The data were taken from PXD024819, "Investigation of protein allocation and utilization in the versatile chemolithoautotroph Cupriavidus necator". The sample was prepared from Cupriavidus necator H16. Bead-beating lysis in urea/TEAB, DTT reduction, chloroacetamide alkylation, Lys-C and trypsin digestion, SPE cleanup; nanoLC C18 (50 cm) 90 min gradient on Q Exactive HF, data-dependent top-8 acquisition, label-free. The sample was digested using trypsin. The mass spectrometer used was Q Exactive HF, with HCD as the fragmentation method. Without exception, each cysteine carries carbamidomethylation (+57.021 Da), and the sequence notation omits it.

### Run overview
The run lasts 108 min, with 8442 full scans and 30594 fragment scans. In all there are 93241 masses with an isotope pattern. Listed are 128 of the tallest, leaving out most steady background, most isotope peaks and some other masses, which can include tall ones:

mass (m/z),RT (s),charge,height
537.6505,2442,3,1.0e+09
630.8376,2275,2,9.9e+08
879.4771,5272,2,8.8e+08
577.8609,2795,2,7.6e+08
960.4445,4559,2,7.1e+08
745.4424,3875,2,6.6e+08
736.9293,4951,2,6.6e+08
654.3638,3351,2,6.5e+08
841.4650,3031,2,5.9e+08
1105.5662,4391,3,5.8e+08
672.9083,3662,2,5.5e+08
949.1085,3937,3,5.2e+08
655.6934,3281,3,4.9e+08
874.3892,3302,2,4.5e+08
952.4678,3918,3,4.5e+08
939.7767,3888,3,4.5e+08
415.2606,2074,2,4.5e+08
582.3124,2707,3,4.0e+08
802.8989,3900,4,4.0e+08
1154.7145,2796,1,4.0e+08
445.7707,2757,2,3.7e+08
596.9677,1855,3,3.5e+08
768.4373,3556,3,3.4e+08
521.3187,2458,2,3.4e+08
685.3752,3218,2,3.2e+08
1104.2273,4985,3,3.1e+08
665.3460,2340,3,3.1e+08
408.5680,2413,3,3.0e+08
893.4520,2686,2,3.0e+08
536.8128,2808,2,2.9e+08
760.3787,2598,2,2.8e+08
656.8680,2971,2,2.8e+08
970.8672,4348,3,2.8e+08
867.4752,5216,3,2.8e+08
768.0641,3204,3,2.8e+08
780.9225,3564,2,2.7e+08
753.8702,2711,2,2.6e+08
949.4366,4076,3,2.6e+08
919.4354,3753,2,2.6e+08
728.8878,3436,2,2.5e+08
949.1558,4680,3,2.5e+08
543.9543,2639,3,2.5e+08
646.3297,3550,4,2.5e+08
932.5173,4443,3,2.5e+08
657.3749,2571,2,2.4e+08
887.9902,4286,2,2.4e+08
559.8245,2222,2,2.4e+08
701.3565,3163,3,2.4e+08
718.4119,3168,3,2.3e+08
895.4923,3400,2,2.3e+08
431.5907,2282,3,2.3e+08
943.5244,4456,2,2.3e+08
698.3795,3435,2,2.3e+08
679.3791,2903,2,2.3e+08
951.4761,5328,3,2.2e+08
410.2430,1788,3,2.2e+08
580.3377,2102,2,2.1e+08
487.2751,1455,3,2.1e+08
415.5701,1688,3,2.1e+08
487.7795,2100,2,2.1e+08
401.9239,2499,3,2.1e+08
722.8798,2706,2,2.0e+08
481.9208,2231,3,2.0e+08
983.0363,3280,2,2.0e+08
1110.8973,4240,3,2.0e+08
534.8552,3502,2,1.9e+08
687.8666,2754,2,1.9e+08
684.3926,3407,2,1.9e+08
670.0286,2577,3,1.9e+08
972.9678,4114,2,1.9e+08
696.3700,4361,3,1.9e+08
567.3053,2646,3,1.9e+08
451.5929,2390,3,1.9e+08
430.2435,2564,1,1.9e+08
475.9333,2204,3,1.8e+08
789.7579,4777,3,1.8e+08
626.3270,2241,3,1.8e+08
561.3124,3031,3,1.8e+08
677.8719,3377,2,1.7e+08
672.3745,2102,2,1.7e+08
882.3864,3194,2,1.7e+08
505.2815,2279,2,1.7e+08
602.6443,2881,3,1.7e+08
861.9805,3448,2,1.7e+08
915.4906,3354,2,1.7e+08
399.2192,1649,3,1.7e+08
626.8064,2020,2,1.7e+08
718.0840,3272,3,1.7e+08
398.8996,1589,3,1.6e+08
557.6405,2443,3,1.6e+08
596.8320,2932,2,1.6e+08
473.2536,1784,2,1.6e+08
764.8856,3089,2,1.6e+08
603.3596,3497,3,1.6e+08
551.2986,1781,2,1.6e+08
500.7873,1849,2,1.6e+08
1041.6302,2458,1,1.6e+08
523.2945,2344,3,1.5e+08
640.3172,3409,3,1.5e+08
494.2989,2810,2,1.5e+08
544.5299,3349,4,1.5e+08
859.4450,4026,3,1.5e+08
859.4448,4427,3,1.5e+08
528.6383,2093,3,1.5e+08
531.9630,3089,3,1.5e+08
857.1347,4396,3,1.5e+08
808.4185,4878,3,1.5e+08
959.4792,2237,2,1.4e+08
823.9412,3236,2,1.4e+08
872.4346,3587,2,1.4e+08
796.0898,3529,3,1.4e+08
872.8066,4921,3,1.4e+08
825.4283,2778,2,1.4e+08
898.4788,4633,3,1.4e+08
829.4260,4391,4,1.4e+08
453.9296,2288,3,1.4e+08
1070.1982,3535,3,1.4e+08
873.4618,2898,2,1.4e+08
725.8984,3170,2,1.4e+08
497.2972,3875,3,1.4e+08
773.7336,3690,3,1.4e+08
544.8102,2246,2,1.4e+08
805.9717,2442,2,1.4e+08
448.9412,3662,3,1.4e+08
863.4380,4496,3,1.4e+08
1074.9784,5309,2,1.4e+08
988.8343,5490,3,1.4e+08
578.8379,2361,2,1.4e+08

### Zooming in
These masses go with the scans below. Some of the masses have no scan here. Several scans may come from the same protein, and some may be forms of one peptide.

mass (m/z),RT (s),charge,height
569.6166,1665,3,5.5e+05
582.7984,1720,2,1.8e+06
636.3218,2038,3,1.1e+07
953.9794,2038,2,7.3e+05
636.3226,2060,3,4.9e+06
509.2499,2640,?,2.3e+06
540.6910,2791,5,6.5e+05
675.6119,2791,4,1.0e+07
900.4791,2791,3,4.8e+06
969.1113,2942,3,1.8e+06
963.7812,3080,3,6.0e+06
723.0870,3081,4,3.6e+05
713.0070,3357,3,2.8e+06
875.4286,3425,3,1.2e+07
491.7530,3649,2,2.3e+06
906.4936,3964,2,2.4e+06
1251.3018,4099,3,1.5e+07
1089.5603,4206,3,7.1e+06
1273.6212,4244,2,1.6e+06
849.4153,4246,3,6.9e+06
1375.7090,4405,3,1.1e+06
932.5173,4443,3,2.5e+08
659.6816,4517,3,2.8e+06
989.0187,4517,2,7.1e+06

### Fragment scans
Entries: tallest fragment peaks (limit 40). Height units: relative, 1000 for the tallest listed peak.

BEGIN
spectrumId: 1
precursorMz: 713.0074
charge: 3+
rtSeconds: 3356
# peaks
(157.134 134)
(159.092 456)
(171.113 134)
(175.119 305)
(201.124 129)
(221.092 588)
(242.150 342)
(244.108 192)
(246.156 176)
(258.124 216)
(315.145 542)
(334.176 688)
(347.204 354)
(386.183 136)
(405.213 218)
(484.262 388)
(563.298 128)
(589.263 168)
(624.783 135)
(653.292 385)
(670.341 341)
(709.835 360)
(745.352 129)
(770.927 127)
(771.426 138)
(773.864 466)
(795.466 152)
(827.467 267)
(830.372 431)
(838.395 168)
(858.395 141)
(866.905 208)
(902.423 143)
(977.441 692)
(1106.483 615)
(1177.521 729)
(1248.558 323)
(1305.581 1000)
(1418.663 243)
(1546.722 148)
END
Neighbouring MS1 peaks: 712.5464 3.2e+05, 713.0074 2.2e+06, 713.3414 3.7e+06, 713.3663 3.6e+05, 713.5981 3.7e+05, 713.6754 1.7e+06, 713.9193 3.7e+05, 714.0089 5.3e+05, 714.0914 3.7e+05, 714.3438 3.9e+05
ID: YGIAWGALGAAEFCWHTAR, probability 99%
From: glutaryl-CoA dehydrogenase (ETF) (gcdH, Q0K7X5)
Peak labels:
- 175.12: y_1 +R
- 246.16: y_2 +A
- 347.20: y_3 +T
- 484.26: y_4 +H
- 670.34: y_5 +W
- 830.37: y_6 +C
- 977.44: y_7 +F
- 1106.48: y_8 +E
- 1177.52: y_9 +A
- 589.26: y_9²⁺
- 1248.56: y_10 +A
- 624.78: y_10²⁺
- 1305.58: y_11 +G
- 653.29: y_11²⁺
- 1418.66: y_12 +L
- 709.84: y_12²⁺
- 745.35: y_13²⁺ +A
- 1546.72: y_14 +G
- 773.86: y_14²⁺
- 866.91: y_15²⁺ +W
- 902.42: y_16²⁺ +A
- 221.09: b_2 +YG
- 334.18: b_3 +I
- 405.21: b_4 +A
- 858.40: y_15-NH3²⁺
- 171.11: int(GI)
- 242.15: int(GIA)
- 244.11: int(WG)
- 258.12: int(AW)
- 315.15: int(AWG)
- 386.18: int(AWGA)
- 159.09: immonium W

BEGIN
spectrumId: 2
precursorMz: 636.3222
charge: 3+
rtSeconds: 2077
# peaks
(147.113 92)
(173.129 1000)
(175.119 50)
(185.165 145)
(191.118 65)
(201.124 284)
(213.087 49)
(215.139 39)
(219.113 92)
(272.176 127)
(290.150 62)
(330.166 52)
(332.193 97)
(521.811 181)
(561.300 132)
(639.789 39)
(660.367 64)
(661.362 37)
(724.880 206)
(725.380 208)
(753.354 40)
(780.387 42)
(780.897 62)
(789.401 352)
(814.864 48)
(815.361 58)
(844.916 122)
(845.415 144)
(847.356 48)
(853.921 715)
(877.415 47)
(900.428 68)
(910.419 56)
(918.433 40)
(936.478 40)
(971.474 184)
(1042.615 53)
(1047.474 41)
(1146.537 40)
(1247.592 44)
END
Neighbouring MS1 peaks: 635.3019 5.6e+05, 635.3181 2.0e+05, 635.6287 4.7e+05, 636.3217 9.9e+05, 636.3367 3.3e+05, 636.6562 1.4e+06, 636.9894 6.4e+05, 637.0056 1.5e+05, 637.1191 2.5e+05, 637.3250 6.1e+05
ID: SLEEGARVEFEVTQGQK, probability 99%
From: Cold shock-like protein CspA (H16_B2025, Q0JZL7)
Peak labels:
- 147.11: y_1 +K
- 332.19: y_3 +GQ
- 561.30: y_5 +TQ
- 660.37: y_6 +V
- 936.48: y_8 +FE
- 724.88: y_13²⁺
- 853.92: y_15²⁺ +EE
- 201.12: b_2 +SL
- 330.17: b_3 +E
- 971.47: b_9
- 1247.59: b_11 +FE
- 780.39: y_14-H2O²⁺
- 844.92: y_15-H2O²⁺
- 845.42: y_15-NH3²⁺
- 173.13: a_2
- 725.38: y_13²⁺ iso1

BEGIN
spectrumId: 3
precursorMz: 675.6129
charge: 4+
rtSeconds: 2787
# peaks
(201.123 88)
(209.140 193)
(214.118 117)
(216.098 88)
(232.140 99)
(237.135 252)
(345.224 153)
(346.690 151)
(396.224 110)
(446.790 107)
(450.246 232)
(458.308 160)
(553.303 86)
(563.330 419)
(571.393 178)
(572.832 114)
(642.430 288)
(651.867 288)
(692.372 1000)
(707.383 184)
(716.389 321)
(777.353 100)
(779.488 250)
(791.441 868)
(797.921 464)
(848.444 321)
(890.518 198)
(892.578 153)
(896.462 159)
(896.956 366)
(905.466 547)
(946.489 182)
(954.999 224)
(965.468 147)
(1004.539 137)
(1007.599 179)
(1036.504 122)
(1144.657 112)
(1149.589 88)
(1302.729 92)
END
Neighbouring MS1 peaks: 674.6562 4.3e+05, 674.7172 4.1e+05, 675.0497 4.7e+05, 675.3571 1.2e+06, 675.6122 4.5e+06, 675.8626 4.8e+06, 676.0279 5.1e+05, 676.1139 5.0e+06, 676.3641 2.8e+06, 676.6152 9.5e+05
ID: HVVNLEVVNTYEGTHDIHALILGR, probability 99%
From: glutaryl-CoA dehydrogenase (ETF) (gcdH, Q0K7X5)
Peak labels:
- 232.14: y_2 +GR
- 345.22: y_3 +L
- 458.31: y_4 +I
- 571.39: y_5 +L
- 642.43: y_6 +A
- 779.49: y_7 +H
- 892.58: y_8 +I
- 446.79: y_8²⁺
- 1007.60: y_9 +D
- 1144.66: y_10 +H
- 572.83: y_10²⁺
- 1302.73: y_12 +GT
- 651.87: y_12²⁺
- 716.39: y_13²⁺ +E
- 797.92: y_14²⁺ +Y
- 848.44: y_15²⁺ +T
- 905.47: y_16²⁺ +N
- 955.00: y_17²⁺ +V
- 237.14: b_2 +HV
- 450.25: b_4 +VN
- 563.33: b_5 +L
- 692.37: b_6 +E
- 346.69: b_6²⁺
- 791.44: b_7 +V
- 396.22: b_7²⁺
- 890.52: b_8 +V
- 553.30: b_10²⁺ +NT
- 707.38: y_13-H2O²⁺
- 896.46: y_16-H2O²⁺
- 896.96: y_16-NH3²⁺
- 946.49: y_17-NH3²⁺
- 209.14: a_2
- 214.12: int(VN)
- 216.10: int(NT)

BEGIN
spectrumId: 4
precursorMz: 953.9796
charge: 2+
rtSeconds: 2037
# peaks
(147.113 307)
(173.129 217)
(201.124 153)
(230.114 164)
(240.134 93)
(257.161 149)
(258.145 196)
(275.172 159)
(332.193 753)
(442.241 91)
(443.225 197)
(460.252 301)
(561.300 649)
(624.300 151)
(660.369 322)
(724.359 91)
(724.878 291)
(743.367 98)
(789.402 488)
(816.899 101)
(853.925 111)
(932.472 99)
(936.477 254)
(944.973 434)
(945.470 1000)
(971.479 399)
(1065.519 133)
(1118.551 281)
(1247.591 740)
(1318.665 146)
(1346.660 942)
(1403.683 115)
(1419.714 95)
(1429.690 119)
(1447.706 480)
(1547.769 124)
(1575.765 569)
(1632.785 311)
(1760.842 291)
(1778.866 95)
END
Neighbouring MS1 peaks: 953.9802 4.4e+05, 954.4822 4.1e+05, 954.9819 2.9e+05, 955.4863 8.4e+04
Same neutral mass as scan 2, in a different charge state. Shared peaks include scan 2's b_11, y_1, y_3, y_5, y_6, y_8, y_13²⁺ and y_15²⁺.
ID: SLEEGARVEFEVTQGQK, probability 99%
From: Cold shock-like protein CspA (H16_B2025, Q0JZL7)
Peak labels:
- 147.11: y_1 +K
- 275.17: y_2 +Q
- 332.19: y_3 +G
- 460.25: y_4 +Q
- 561.30: y_5 +T
- 660.37: y_6 +V
- 936.48: y_8 +FE
- 1065.52: y_9 +E
- 724.88: y_13²⁺
- 853.93: y_15²⁺ +EE
- 201.12: b_2 +SL
- 743.37: b_7
- 971.48: b_9 +VE
- 1118.55: b_10 +F
- 1247.59: b_11 +E
- 624.30: b_11²⁺
- 1346.66: b_12 +V
- 1447.71: b_13 +T
- 724.36: b_13²⁺
- 1575.77: b_14 +Q
- 1632.79: b_15 +G
- 816.90: b_15²⁺
- 1760.84: b_16 +Q
- 257.16: y_2-H2O
- 258.15: y_2-NH3
- 442.24: y_4-H2O
- 443.23: y_4-NH3
- 1429.69: b_13-H2O
- 173.13: a_2
- 1318.67: a_12
- 1419.71: a_13
- 1547.77: a_14
- 944.97: prec-H2O²⁺
- 945.47: prec-NH3²⁺
- 230.11: int(TQ)

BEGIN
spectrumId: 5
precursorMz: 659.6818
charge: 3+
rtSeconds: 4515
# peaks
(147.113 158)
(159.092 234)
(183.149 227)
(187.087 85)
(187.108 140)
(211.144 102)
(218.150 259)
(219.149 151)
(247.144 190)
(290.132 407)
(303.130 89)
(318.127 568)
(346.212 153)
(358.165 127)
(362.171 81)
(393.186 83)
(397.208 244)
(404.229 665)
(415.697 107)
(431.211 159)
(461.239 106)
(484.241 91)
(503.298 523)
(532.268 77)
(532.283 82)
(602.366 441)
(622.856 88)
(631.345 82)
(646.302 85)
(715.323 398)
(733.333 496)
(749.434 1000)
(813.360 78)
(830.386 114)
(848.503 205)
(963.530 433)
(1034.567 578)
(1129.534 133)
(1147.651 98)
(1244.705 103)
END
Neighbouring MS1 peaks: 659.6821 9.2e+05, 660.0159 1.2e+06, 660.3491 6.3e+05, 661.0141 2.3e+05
ID: MWITNSPIADVFVVWAK, probability 99%
From: glutaryl-CoA dehydrogenase (ETF) (gcdH, Q0K7X5)
Peak labels:
- 147.11: y_1 +K
- 218.15: y_2 +A
- 404.23: y_3 +W
- 503.30: y_4 +V
- 602.37: y_5 +V
- 749.43: y_6 +F
- 848.50: y_7 +V
- 963.53: y_8 +D
- 1034.57: y_9 +A
- 1147.65: y_10 +I
- 1244.71: y_11 +P
- 622.86: y_11²⁺
- 318.13: b_2 +MW
- 431.21: b_3 +I
- 646.30: b_5 +TN
- 733.33: b_6 +S
- 830.39: b_7 +P
- 1129.53: b_10 +IAD
- 715.32: b_6-H2O
- 813.36: b_7-NH3
- 290.13: a_2
- 183.15: int(PI-CO)
- 211.14: int(PI)
- 219.15: int(VF-CO)
- 247.14: int(VF)
- 303.13: int(TNS)
- 346.21: int(VFV)
- 362.17: int(DVF)
- 397.21: int(PIAD)
- 461.24: int(DVFV)
- 159.09: immonium W

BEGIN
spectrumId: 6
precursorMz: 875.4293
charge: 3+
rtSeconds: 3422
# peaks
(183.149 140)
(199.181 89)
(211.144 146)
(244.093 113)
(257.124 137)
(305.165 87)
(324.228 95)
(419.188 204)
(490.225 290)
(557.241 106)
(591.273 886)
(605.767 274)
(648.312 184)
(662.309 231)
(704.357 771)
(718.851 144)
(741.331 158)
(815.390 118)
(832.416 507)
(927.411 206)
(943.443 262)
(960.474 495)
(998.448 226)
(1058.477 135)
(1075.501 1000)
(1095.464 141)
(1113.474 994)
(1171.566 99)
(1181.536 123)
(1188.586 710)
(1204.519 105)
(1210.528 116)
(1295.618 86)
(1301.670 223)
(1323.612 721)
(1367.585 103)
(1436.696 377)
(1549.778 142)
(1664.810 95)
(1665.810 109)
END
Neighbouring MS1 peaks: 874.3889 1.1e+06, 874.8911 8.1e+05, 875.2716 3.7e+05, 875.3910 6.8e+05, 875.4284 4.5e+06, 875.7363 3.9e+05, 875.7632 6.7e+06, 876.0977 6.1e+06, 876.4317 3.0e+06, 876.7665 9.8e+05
ID: AANAEFHWADPLLLDQQLTADER, probability 99%
From: glutaryl-CoA dehydrogenase (ETF) (gcdH, Q0K7X5)
Peak labels:
- 419.19: y_3 +DER
- 490.23: y_4 +A
- 591.27: y_5 +T
- 704.36: y_6 +L
- 832.42: y_7 +Q
- 960.47: y_8 +Q
- 1075.50: y_9 +D
- 1188.59: y_10 +L
- 1301.67: y_11 +L
- 257.12: b_3 +AAN
- 741.33: b_7
- 927.41: b_8 +W
- 998.45: b_9 +A
- 1113.47: b_10 +D
- 557.24: b_10²⁺
- 1210.53: b_11 +P
- 605.77: b_11²⁺
- 1323.61: b_12 +L
- 662.31: b_12²⁺
- 1436.70: b_13 +L
- 718.85: b_13²⁺
- 1549.78: b_14 +L
- 1664.81: b_15 +D
- 815.39: y_7-NH3
- 943.44: y_8-NH3
- 1058.48: y_9-NH3
- 1171.57: y_10-NH3
- 1095.46: b_10-H2O
- 1295.62: a_12
- 183.15: int(PL-CO)
- 211.14: int(PL)
- 244.09: int(DQ)
- 324.23: int(PLL)
- 1665.81: b_15 iso1

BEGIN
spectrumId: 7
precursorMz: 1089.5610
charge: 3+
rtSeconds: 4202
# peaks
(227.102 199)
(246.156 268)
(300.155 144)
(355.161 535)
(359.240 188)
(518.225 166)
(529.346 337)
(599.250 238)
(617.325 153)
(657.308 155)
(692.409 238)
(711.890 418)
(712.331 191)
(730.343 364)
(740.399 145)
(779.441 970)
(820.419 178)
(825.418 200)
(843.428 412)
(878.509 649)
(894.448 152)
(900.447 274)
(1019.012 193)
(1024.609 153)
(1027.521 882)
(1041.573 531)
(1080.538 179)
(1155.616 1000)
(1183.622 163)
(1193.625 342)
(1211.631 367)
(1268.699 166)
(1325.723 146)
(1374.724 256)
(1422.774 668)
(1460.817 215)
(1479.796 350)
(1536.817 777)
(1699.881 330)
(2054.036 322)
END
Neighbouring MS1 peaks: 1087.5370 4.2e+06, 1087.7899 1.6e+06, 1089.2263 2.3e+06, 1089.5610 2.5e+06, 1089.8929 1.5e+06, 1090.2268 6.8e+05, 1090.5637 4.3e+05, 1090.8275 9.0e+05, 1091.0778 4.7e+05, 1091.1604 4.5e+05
ID: EMGELGLLGPTIPEQYGGPGLNYVSYGLIAR with an M+2 precursor, probability 99%
From: glutaryl-CoA dehydrogenase (ETF) (gcdH, Q0K7X5)
Peak labels:
- 246.16: y_2 +AR
- 359.24: y_3 +I
- 529.35: y_5 +GL
- 692.41: y_6 +Y
- 779.44: y_7 +S
- 878.51: y_8 +V
- 1041.57: y_9 +Y
- 1155.62: y_10 +N
- 1268.70: y_11 +L
- 1325.72: y_12 +G
- 1422.77: y_13 +P
- 711.89: y_13²⁺
- 1479.80: y_14 +G
- 740.40: y_14²⁺
- 1536.82: y_15 +G
- 1699.88: y_16 +Y
- 2054.04: y_19 +PEQ
- 1027.52: y_19²⁺
- 730.34: b_7
- 843.43: b_8 +L
- 900.45: b_9 +G
- 1211.63: b_12 +PTI
- 1019.01: y_19-NH3²⁺
- 599.25: b_6-H2O
- 712.33: b_7-H2O
- 825.42: b_8-H2O
- 1080.54: b_11-H2O
- 1193.63: b_12-H2O
- 227.10: int(PE)
- 300.16: int(GEL)
- 355.16: int(PEQ)
- 518.23: int(PEQY)

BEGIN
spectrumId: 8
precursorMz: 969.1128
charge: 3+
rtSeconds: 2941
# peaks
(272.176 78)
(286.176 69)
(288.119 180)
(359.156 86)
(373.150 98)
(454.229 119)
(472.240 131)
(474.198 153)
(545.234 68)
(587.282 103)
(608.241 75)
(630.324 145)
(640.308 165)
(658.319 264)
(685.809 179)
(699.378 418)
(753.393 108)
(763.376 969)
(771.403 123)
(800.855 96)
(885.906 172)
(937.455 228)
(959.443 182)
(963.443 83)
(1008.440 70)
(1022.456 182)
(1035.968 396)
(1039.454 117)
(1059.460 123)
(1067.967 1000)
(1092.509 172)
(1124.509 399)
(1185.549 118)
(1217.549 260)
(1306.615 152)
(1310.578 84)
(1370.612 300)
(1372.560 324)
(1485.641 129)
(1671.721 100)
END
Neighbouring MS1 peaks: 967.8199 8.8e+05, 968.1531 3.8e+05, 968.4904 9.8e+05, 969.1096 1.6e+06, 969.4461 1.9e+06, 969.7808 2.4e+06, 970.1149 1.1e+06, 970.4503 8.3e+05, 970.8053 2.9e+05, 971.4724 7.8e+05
ID: LATGEWIGCFGLTEPNHGSDPGSM(+15.99)VTR, probability 90%
From: glutaryl-CoA dehydrogenase (ETF) (gcdH, Q0K7X5)
Peak labels:
- 763.38: y_7
- 1022.46: y_10 +GSD
- 1370.61: y_13 +PNH
- 685.81: y_13²⁺
- 800.86: y_15²⁺ +TE
- 885.91: y_17²⁺ +GL
- 959.44: y_18²⁺ +F
- 1039.45: y_19²⁺ +C
- 1067.97: y_20²⁺ +G
- 1124.51: y_21²⁺ +I
- 1217.55: y_22²⁺ +W
- 1310.58: y_24²⁺ +GE
- 286.18: b_3 +LAT
- 472.24: b_5 +GE
- 658.32: b_6 +W
- 771.40: b_7 +I
- 699.38: y_7-CH4SO
- 1306.62: y_13-CH4SO
- 1035.97: y_20-CH4SO²⁺
- 1059.46: y_20-NH3²⁺
- 1092.51: y_21-CH4SO²⁺
- 1185.55: y_22-CH4SO²⁺
- 454.23: b_5-H2O
- 640.31: b_6-H2O
- 753.39: b_7-H2O
- 630.32: a_6
- 963.44: prec-NH3³⁺
- 288.12: int(TGE)
- 359.16: int(ATGE)
- 373.15: int(GEW)
- 474.20: int(TGEW)
- 608.24: int(PNHGSD)

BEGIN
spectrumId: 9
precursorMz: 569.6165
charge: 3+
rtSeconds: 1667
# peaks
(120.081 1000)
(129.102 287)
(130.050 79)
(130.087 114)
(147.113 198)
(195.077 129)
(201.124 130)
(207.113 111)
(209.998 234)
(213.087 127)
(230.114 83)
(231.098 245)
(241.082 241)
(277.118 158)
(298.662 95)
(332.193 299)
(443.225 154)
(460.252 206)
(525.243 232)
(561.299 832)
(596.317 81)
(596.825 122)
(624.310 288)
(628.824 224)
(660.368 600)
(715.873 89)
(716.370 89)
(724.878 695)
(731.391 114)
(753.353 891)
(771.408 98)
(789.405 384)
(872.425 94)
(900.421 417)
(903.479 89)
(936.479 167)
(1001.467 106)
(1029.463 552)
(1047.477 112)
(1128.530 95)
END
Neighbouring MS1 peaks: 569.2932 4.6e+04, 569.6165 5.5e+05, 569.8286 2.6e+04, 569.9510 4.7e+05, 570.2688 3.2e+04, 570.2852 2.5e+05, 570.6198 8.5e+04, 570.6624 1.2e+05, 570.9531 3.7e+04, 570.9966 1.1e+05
Relative to scan 4, this peptide measures about 200.12 Da lighter. The peaks in common include scan 4's y_1, y_3, y_4, y_5, y_6, y_8 and y_13²⁺. Moved by the same mass: scan 4's b_11 to 1047.48 (b_9 here).
ID: EEGARVEFEVTQGQK, probability 99%
From: Cold shock-like protein CspA (H16_B2025, Q0JZL7)
Peak labels:
- 147.11: y_1 +K
- 332.19: y_3 +GQ
- 460.25: y_4 +Q
- 561.30: y_5 +T
- 660.37: y_6 +V
- 789.41: y_7 +E
- 936.48: y_8 +F
- 724.88: y_13²⁺
- 1047.48: b_9
- 129.10: y_1-H2O
- 130.09: y_1-NH3
- 443.23: y_4-NH3
- 715.87: y_13-H2O²⁺
- 716.37: y_13-NH3²⁺
- 241.08: b_2-H2O
- 525.24: b_5-H2O
- 753.35: b_7-H2O
- 900.42: b_8-H2O
- 1029.46: b_9-H2O
- 1128.53: b_10-H2O
- 231.10: a_2
- 201.12: int(VT)
- 230.11: int(TQ)
- 277.12: int(EF)
- 120.08: immonium F

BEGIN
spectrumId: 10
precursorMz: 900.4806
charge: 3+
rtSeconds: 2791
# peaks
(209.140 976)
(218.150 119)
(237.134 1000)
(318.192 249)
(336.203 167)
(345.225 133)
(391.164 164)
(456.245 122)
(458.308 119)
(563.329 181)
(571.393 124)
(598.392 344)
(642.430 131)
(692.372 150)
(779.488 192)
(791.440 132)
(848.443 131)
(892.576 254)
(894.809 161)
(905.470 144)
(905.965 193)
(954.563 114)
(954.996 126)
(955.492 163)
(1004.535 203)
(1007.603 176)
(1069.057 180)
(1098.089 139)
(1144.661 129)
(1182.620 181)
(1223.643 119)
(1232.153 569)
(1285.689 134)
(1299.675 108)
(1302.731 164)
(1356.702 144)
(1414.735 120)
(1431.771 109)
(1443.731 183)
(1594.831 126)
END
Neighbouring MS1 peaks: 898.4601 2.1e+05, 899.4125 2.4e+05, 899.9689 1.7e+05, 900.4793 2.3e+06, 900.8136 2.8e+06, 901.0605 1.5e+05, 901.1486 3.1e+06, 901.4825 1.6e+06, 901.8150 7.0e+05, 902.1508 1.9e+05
The same neutral mass as scan 3, in a different charge state and at about the same time. Shared peaks include that scan's y_7, y_8, y_9, y_10, y_12, y_15²⁺, y_16²⁺ and y_17²⁺.
ID: HVVNLEVVNTYEGTHDIHALILGR, probability 99%
From: glutaryl-CoA dehydrogenase (ETF) (gcdH, Q0K7X5)
Peak labels:
- 345.23: y_3 +LGR
- 458.31: y_4 +I
- 571.39: y_5 +L
- 642.43: y_6 +A
- 779.49: y_7 +H
- 892.58: y_8 +I
- 1007.60: y_9 +D
- 1144.66: y_10 +H
- 1302.73: y_12 +GT
- 1431.77: y_13 +E
- 1594.83: y_14 +Y
- 848.44: y_15²⁺ +T
- 905.47: y_16²⁺ +N
- 955.00: y_17²⁺ +V
- 1069.06: y_19²⁺ +EV
- 1182.62: y_21²⁺ +NL
- 1232.15: y_22²⁺ +V
- 237.13: b_2 +HV
- 336.20: b_3 +V
- 563.33: b_5 +NL
- 692.37: b_6 +E
- 791.44: b_7 +V
- 1414.74: y_13-NH3
- 1223.64: y_22-NH3²⁺
- 318.19: b_3-H2O
- 209.14: a_2
- 894.81: prec-NH3³⁺
- 456.25: int(VNLE)
- 905.97: y_16²⁺ iso1
- 955.49: y_17²⁺ iso1

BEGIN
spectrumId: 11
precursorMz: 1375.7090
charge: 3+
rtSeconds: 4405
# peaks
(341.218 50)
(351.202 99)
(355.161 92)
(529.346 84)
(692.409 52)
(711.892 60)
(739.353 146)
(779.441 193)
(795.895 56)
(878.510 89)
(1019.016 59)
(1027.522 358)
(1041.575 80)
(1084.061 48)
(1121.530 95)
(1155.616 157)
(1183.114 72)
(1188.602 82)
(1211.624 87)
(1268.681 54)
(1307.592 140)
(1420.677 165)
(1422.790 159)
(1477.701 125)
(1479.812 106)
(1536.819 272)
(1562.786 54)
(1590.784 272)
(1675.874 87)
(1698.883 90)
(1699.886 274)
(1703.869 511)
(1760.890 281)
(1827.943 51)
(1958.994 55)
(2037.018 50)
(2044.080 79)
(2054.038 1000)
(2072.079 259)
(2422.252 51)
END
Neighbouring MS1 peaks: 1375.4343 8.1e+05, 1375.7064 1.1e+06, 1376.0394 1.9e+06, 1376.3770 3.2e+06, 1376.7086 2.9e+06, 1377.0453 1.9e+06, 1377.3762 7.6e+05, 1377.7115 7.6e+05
ID: TDVEIFREMGELGLLGPTIPEQYGGPGLNYVSYGLIAR, probability 99%
From: glutaryl-CoA dehydrogenase (ETF) (gcdH, Q0K7X5)
Peak labels:
- 529.35: y_5
- 692.41: y_6 +Y
- 779.44: y_7 +S
- 878.51: y_8 +V
- 1041.58: y_9 +Y
- 1155.62: y_10 +N
- 711.89: y_13²⁺ +PGL
- 1536.82: y_15 +GG
- 1699.89: y_16 +Y
- 1827.94: y_17 +Q
- 2054.04: y_19 +PE
- 1027.52: y_19²⁺
- 1084.06: y_20²⁺ +I
- 1183.11: y_22²⁺ +PT
- 2422.25: y_23 +G
- 1211.62: y_23²⁺
- 1121.53: b_9
- 1307.59: b_11 +GE
- 1420.68: b_12 +L
- 1477.70: b_13 +G
- 739.35: b_13²⁺
- 1590.78: b_14 +L
- 795.90: b_14²⁺
- 1703.87: b_15 +L
- 1760.89: b_16 +G
- 1958.99: b_18 +PT
- 2072.08: b_19 +I
- 2037.02: y_19-NH3
- 1019.02: y_19-NH3²⁺
- 1562.79: a_14
- 1675.87: a_15
- 2044.08: a_19
- 341.22: int(GLLG)
- 355.16: int(PEQ)

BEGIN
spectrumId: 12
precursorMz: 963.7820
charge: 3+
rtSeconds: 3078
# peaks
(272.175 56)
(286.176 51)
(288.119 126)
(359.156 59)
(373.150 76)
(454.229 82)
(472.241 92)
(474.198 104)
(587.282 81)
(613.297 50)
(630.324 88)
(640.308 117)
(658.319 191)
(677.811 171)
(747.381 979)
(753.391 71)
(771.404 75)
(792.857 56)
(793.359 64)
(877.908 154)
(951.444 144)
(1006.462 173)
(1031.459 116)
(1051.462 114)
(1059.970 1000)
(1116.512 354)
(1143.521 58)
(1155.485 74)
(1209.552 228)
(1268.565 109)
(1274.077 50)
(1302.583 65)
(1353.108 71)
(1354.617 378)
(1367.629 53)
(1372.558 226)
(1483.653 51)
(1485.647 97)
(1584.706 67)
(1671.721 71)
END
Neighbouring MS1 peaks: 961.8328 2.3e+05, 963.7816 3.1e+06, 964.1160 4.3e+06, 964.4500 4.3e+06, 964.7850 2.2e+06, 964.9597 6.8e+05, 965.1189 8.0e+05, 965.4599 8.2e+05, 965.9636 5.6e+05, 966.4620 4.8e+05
Compared with scan 8, this peptide measures about 15.99 Da lighter. The peaks in common include that scan's b_3, b_5, b_6 and b_7. Moved by the same mass, divided by the ion's charge: that scan's y_7 to 747.38, y_10 to 1006.46, y_13 to 1354.62, y_13²⁺ to 677.81, y_15²⁺ to 792.86.
ID: LATGEWIGCFGLTEPNHGSDPGSMVTR, probability 99%
From: glutaryl-CoA dehydrogenase (ETF) (gcdH, Q0K7X5)
Peak labels:
- 747.38: y_7
- 1006.46: y_10 +GSD
- 1143.52: y_11 +H
- 1354.62: y_13 +PN
- 677.81: y_13²⁺
- 1483.65: y_14 +E
- 1584.71: y_15 +T
- 792.86: y_15²⁺
- 877.91: y_17²⁺ +GL
- 951.44: y_18²⁺ +F
- 1031.46: y_19²⁺ +C
- 1059.97: y_20²⁺ +G
- 1116.51: y_21²⁺ +I
- 1209.55: y_22²⁺ +W
- 1274.08: y_23²⁺ +E
- 1302.58: y_24²⁺ +G
- 1353.11: y_25²⁺ +T
- 286.18: b_3 +LAT
- 472.24: b_5 +GE
- 658.32: b_6 +W
- 771.40: b_7 +I
- 1051.46: y_20-NH3²⁺
- 454.23: b_5-H2O
- 640.31: b_6-H2O
- 753.39: b_7-H2O
- 630.32: a_6
- 288.12: int(TGE)
- 359.16: int(ATGE)
- 373.15: int(GEW)
- 474.20: int(TGEW)
- 793.36: y_15²⁺ iso1

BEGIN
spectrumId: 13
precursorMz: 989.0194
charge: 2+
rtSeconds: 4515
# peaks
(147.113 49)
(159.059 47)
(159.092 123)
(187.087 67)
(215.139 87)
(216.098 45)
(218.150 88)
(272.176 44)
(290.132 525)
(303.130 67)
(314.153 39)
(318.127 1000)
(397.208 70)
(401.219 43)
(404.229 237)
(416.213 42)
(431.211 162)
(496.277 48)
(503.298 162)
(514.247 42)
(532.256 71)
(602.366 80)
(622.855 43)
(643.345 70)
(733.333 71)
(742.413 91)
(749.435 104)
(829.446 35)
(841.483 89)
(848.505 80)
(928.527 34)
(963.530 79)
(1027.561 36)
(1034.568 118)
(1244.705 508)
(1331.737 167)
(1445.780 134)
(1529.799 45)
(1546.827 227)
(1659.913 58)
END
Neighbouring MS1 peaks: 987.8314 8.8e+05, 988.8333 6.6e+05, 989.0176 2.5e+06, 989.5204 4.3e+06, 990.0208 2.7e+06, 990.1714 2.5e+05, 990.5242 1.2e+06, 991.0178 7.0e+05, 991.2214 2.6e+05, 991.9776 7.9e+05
The same neutral mass as scan 5, in a different charge state and at about the same time. Shared peaks include that scan's y_4, y_5, y_6, y_7, y_8, y_9, y_11 and y_11²⁺.
ID: MWITNSPIADVFVVWAK, probability 99%
From: glutaryl-CoA dehydrogenase (ETF) (gcdH, Q0K7X5)
Peak labels:
- 147.11: y_1 +K
- 218.15: y_2 +A
- 404.23: y_3 +W
- 503.30: y_4 +V
- 602.37: y_5 +V
- 749.44: y_6 +F
- 848.51: y_7 +V
- 963.53: y_8 +D
- 1034.57: y_9 +A
- 1244.71: y_11 +PI
- 622.86: y_11²⁺
- 1331.74: y_12 +S
- 1445.78: y_13 +N
- 1546.83: y_14 +T
- 1659.91: y_15 +I
- 318.13: b_2 +MW
- 431.21: b_3 +I
- 532.26: b_4 +T
- 733.33: b_6 +NS
- 1529.80: y_14-NH3
- 514.25: b_4-H2O
- 290.13: a_2
- 215.14: int(IT)
- 216.10: int(TN)
- 303.13: int(TNS)
- 397.21: int(PIAD)
- 401.22: int(WIT)
- 416.21: int(ITNS)
- 496.28: int(PIADV)
- 643.35: int(PIADVF)
- 159.09: immonium W

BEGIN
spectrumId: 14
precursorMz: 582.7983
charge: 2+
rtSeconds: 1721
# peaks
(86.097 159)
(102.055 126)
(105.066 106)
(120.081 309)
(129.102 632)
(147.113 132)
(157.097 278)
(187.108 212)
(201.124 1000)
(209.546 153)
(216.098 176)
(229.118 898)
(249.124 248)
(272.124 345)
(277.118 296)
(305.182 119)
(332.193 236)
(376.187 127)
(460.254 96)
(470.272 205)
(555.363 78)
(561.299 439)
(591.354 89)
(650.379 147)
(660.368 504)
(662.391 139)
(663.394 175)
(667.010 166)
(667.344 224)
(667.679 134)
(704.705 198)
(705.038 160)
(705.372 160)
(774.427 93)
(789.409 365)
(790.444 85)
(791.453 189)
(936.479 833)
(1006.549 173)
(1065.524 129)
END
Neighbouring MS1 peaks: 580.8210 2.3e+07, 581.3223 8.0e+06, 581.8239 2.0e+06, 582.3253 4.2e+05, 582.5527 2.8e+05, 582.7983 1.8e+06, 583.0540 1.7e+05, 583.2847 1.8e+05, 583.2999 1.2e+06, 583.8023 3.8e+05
Relative to scan 9, this peptide measures about 542.25 Da lighter. The peaks in common include scan 9's y_1, y_3, y_4, y_5, y_6, y_7 and y_8.
ID: VEFEVTQGQK, probability 99%
From: Cold shock-like protein CspA (H16_B2025, Q0JZL7)
Peak labels:
- 147.11: y_1 +K
- 332.19: y_3 +GQ
- 460.25: y_4 +Q
- 561.30: y_5 +T
- 660.37: y_6 +V
- 789.41: y_7 +E
- 936.48: y_8 +F
- 1065.52: y_9 +E
- 229.12: b_2 +VE
- 376.19: b_3 +F
- 129.10: y_1-H2O
- 201.12: a_2
- 249.12: int(EF-CO)
- 277.12: int(EF)
- 102.06: immonium E
- 120.08: immonium F

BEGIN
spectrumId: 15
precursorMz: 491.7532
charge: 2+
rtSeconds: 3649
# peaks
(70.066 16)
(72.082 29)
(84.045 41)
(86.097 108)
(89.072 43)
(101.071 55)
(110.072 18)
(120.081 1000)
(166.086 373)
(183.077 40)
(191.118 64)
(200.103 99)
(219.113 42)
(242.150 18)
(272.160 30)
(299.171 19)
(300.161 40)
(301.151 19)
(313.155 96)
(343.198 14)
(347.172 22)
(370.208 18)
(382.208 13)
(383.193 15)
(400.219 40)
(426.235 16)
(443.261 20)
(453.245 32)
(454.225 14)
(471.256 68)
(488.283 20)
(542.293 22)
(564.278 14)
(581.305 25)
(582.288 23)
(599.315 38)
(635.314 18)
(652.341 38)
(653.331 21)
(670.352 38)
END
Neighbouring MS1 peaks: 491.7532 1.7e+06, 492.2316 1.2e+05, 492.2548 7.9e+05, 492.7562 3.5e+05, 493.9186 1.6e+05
ID: AQTGLQAFF, probability 99%
From: glutaryl-CoA dehydrogenase (ETF) (gcdH, Q0K7X5)
Peak labels:
- 166.09: y_1 +F
- 313.16: y_2 +F
- 200.10: b_2 +AQ
- 301.15: b_3 +T
- 471.26: b_5 +GL
- 599.32: b_6 +Q
- 670.35: b_7 +A
- 183.08: b_2-NH3
- 453.25: b_5-H2O
- 454.23: b_5-NH3
- 581.31: b_6-H2O
- 582.29: b_6-NH3
- 652.34: b_7-H2O
- 653.33: b_7-NH3
- 443.26: a_5
- 191.12: int(AF-CO)
- 219.11: int(AF)
- 242.15: int(LQ)
- 272.16: int(TGL)
- 299.17: int(GLQ)
- 347.17: int(QAF)
- 370.21: int(GLQA)
- 400.22: int(QTGL)
- 84.05: immonium Q-NH3
- 86.10: immonium L/I
- 101.07: immonium Q
- 120.08: immonium F

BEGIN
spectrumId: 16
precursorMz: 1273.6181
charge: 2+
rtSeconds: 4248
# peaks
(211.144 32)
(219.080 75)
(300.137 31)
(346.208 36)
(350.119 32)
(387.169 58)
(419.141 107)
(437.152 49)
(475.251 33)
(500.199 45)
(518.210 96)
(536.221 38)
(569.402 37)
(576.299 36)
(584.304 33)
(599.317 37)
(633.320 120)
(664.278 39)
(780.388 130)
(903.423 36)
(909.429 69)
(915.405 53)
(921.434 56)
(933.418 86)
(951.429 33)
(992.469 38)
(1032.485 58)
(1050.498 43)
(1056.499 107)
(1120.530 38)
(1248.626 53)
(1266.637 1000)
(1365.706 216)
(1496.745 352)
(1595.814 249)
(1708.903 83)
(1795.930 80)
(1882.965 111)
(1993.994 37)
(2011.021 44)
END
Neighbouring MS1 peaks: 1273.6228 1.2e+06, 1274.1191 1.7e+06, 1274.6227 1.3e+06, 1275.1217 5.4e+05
ID: SMMSVQSSLVMVPIFEFGTEAQK, probability 99%
From: glutaryl-CoA dehydrogenase (ETF) (gcdH, Q0K7X5)
Peak labels:
- 346.21: y_3 +AQK
- 475.25: y_4 +E
- 576.30: y_5 +T
- 633.32: y_6 +G
- 780.39: y_7 +F
- 909.43: y_8 +E
- 1056.50: y_9 +F
- 1266.64: y_11 +PI
- 1365.71: y_12 +V
- 1496.75: y_13 +M
- 1595.81: y_14 +V
- 1708.90: y_15 +L
- 1795.93: y_16 +S
- 1882.97: y_17 +S
- 2011.02: y_18 +Q
- 219.08: b_2 +SM
- 350.12: b_3 +M
- 437.15: b_4 +S
- 536.22: b_5 +V
- 664.28: b_6 +Q
- 951.43: b_9 +SSL
- 1050.50: b_10 +V
- 1248.63: y_11-H2O
- 1993.99: y_18-NH3
- 419.14: b_4-H2O
- 518.21: b_5-H2O
- 933.42: b_9-H2O
- 1032.49: b_10-H2O
- 211.14: int(PI)

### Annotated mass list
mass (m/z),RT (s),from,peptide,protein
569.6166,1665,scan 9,EEGARVEFEVTQGQK,Cold shock-like protein CspA (Q0JZL7)
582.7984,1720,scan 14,VEFEVTQGQK,Cold shock-like protein CspA (Q0JZL7)
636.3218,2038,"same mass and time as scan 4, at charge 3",SLEEGARVEFEVTQGQK,Cold shock-like protein CspA (Q0JZL7)
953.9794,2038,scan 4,SLEEGARVEFEVTQGQK,Cold shock-like protein CspA (Q0JZL7)
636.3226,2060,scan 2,SLEEGARVEFEVTQGQK,Cold shock-like protein CspA (Q0JZL7)
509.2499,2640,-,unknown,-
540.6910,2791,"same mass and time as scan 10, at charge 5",HVVNLEVVNTYEGTHDIHALILGR,gcdH
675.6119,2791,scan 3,HVVNLEVVNTYEGTHDIHALILGR,gcdH
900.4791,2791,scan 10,HVVNLEVVNTYEGTHDIHALILGR,gcdH
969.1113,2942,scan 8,LATGEWIGCFGLTEPNHGSDPGSM(+15.99)VTR,gcdH
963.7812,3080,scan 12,LATGEWIGCFGLTEPNHGSDPGSMVTR,gcdH
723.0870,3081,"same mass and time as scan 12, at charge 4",LATGEWIGCFGLTEPNHGSDPGSMVTR,gcdH
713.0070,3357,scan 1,YGIAWGALGAAEFCWHTAR,gcdH
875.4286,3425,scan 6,AANAEFHWADPLLLDQQLTADER,gcdH
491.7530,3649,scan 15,AQTGLQAFF,gcdH
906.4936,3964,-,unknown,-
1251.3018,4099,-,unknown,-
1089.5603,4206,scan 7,EMGELGLLGPTIPEQYGGPGLNYVSYGLIAR with an M+2 precursor,gcdH
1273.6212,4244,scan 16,SMMSVQSSLVMVPIFEFGTEAQK,gcdH
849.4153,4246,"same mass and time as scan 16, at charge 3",SMMSVQSSLVMVPIFEFGTEAQK,gcdH
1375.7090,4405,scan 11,TDVEIFREMGELGLLGPTIPEQYGGPGLNYVSYGLIAR,gcdH
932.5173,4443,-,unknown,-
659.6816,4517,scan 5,MWITNSPIADVFVVWAK,gcdH
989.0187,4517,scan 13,MWITNSPIADVFVVWAK,gcdH

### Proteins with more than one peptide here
- Scans 1, 3, 5, 6, 7, 8, 10, 11, 12, 13, 15 and 16: 9 peptides of glutaryl-CoA dehydrogenase (ETF) (gcdH, Q0K7X5). These scans cover residues 2-24, 51-88, 99-121, 128-154, 169-185, 257-275 and 365-397 of its 397 residues.
- Scans 2, 4, 9 and 14: 3 peptides of Cold shock-like protein CspA (H16_B2025, Q0JZL7). These scans cover residues 41-57 of its 67 residues.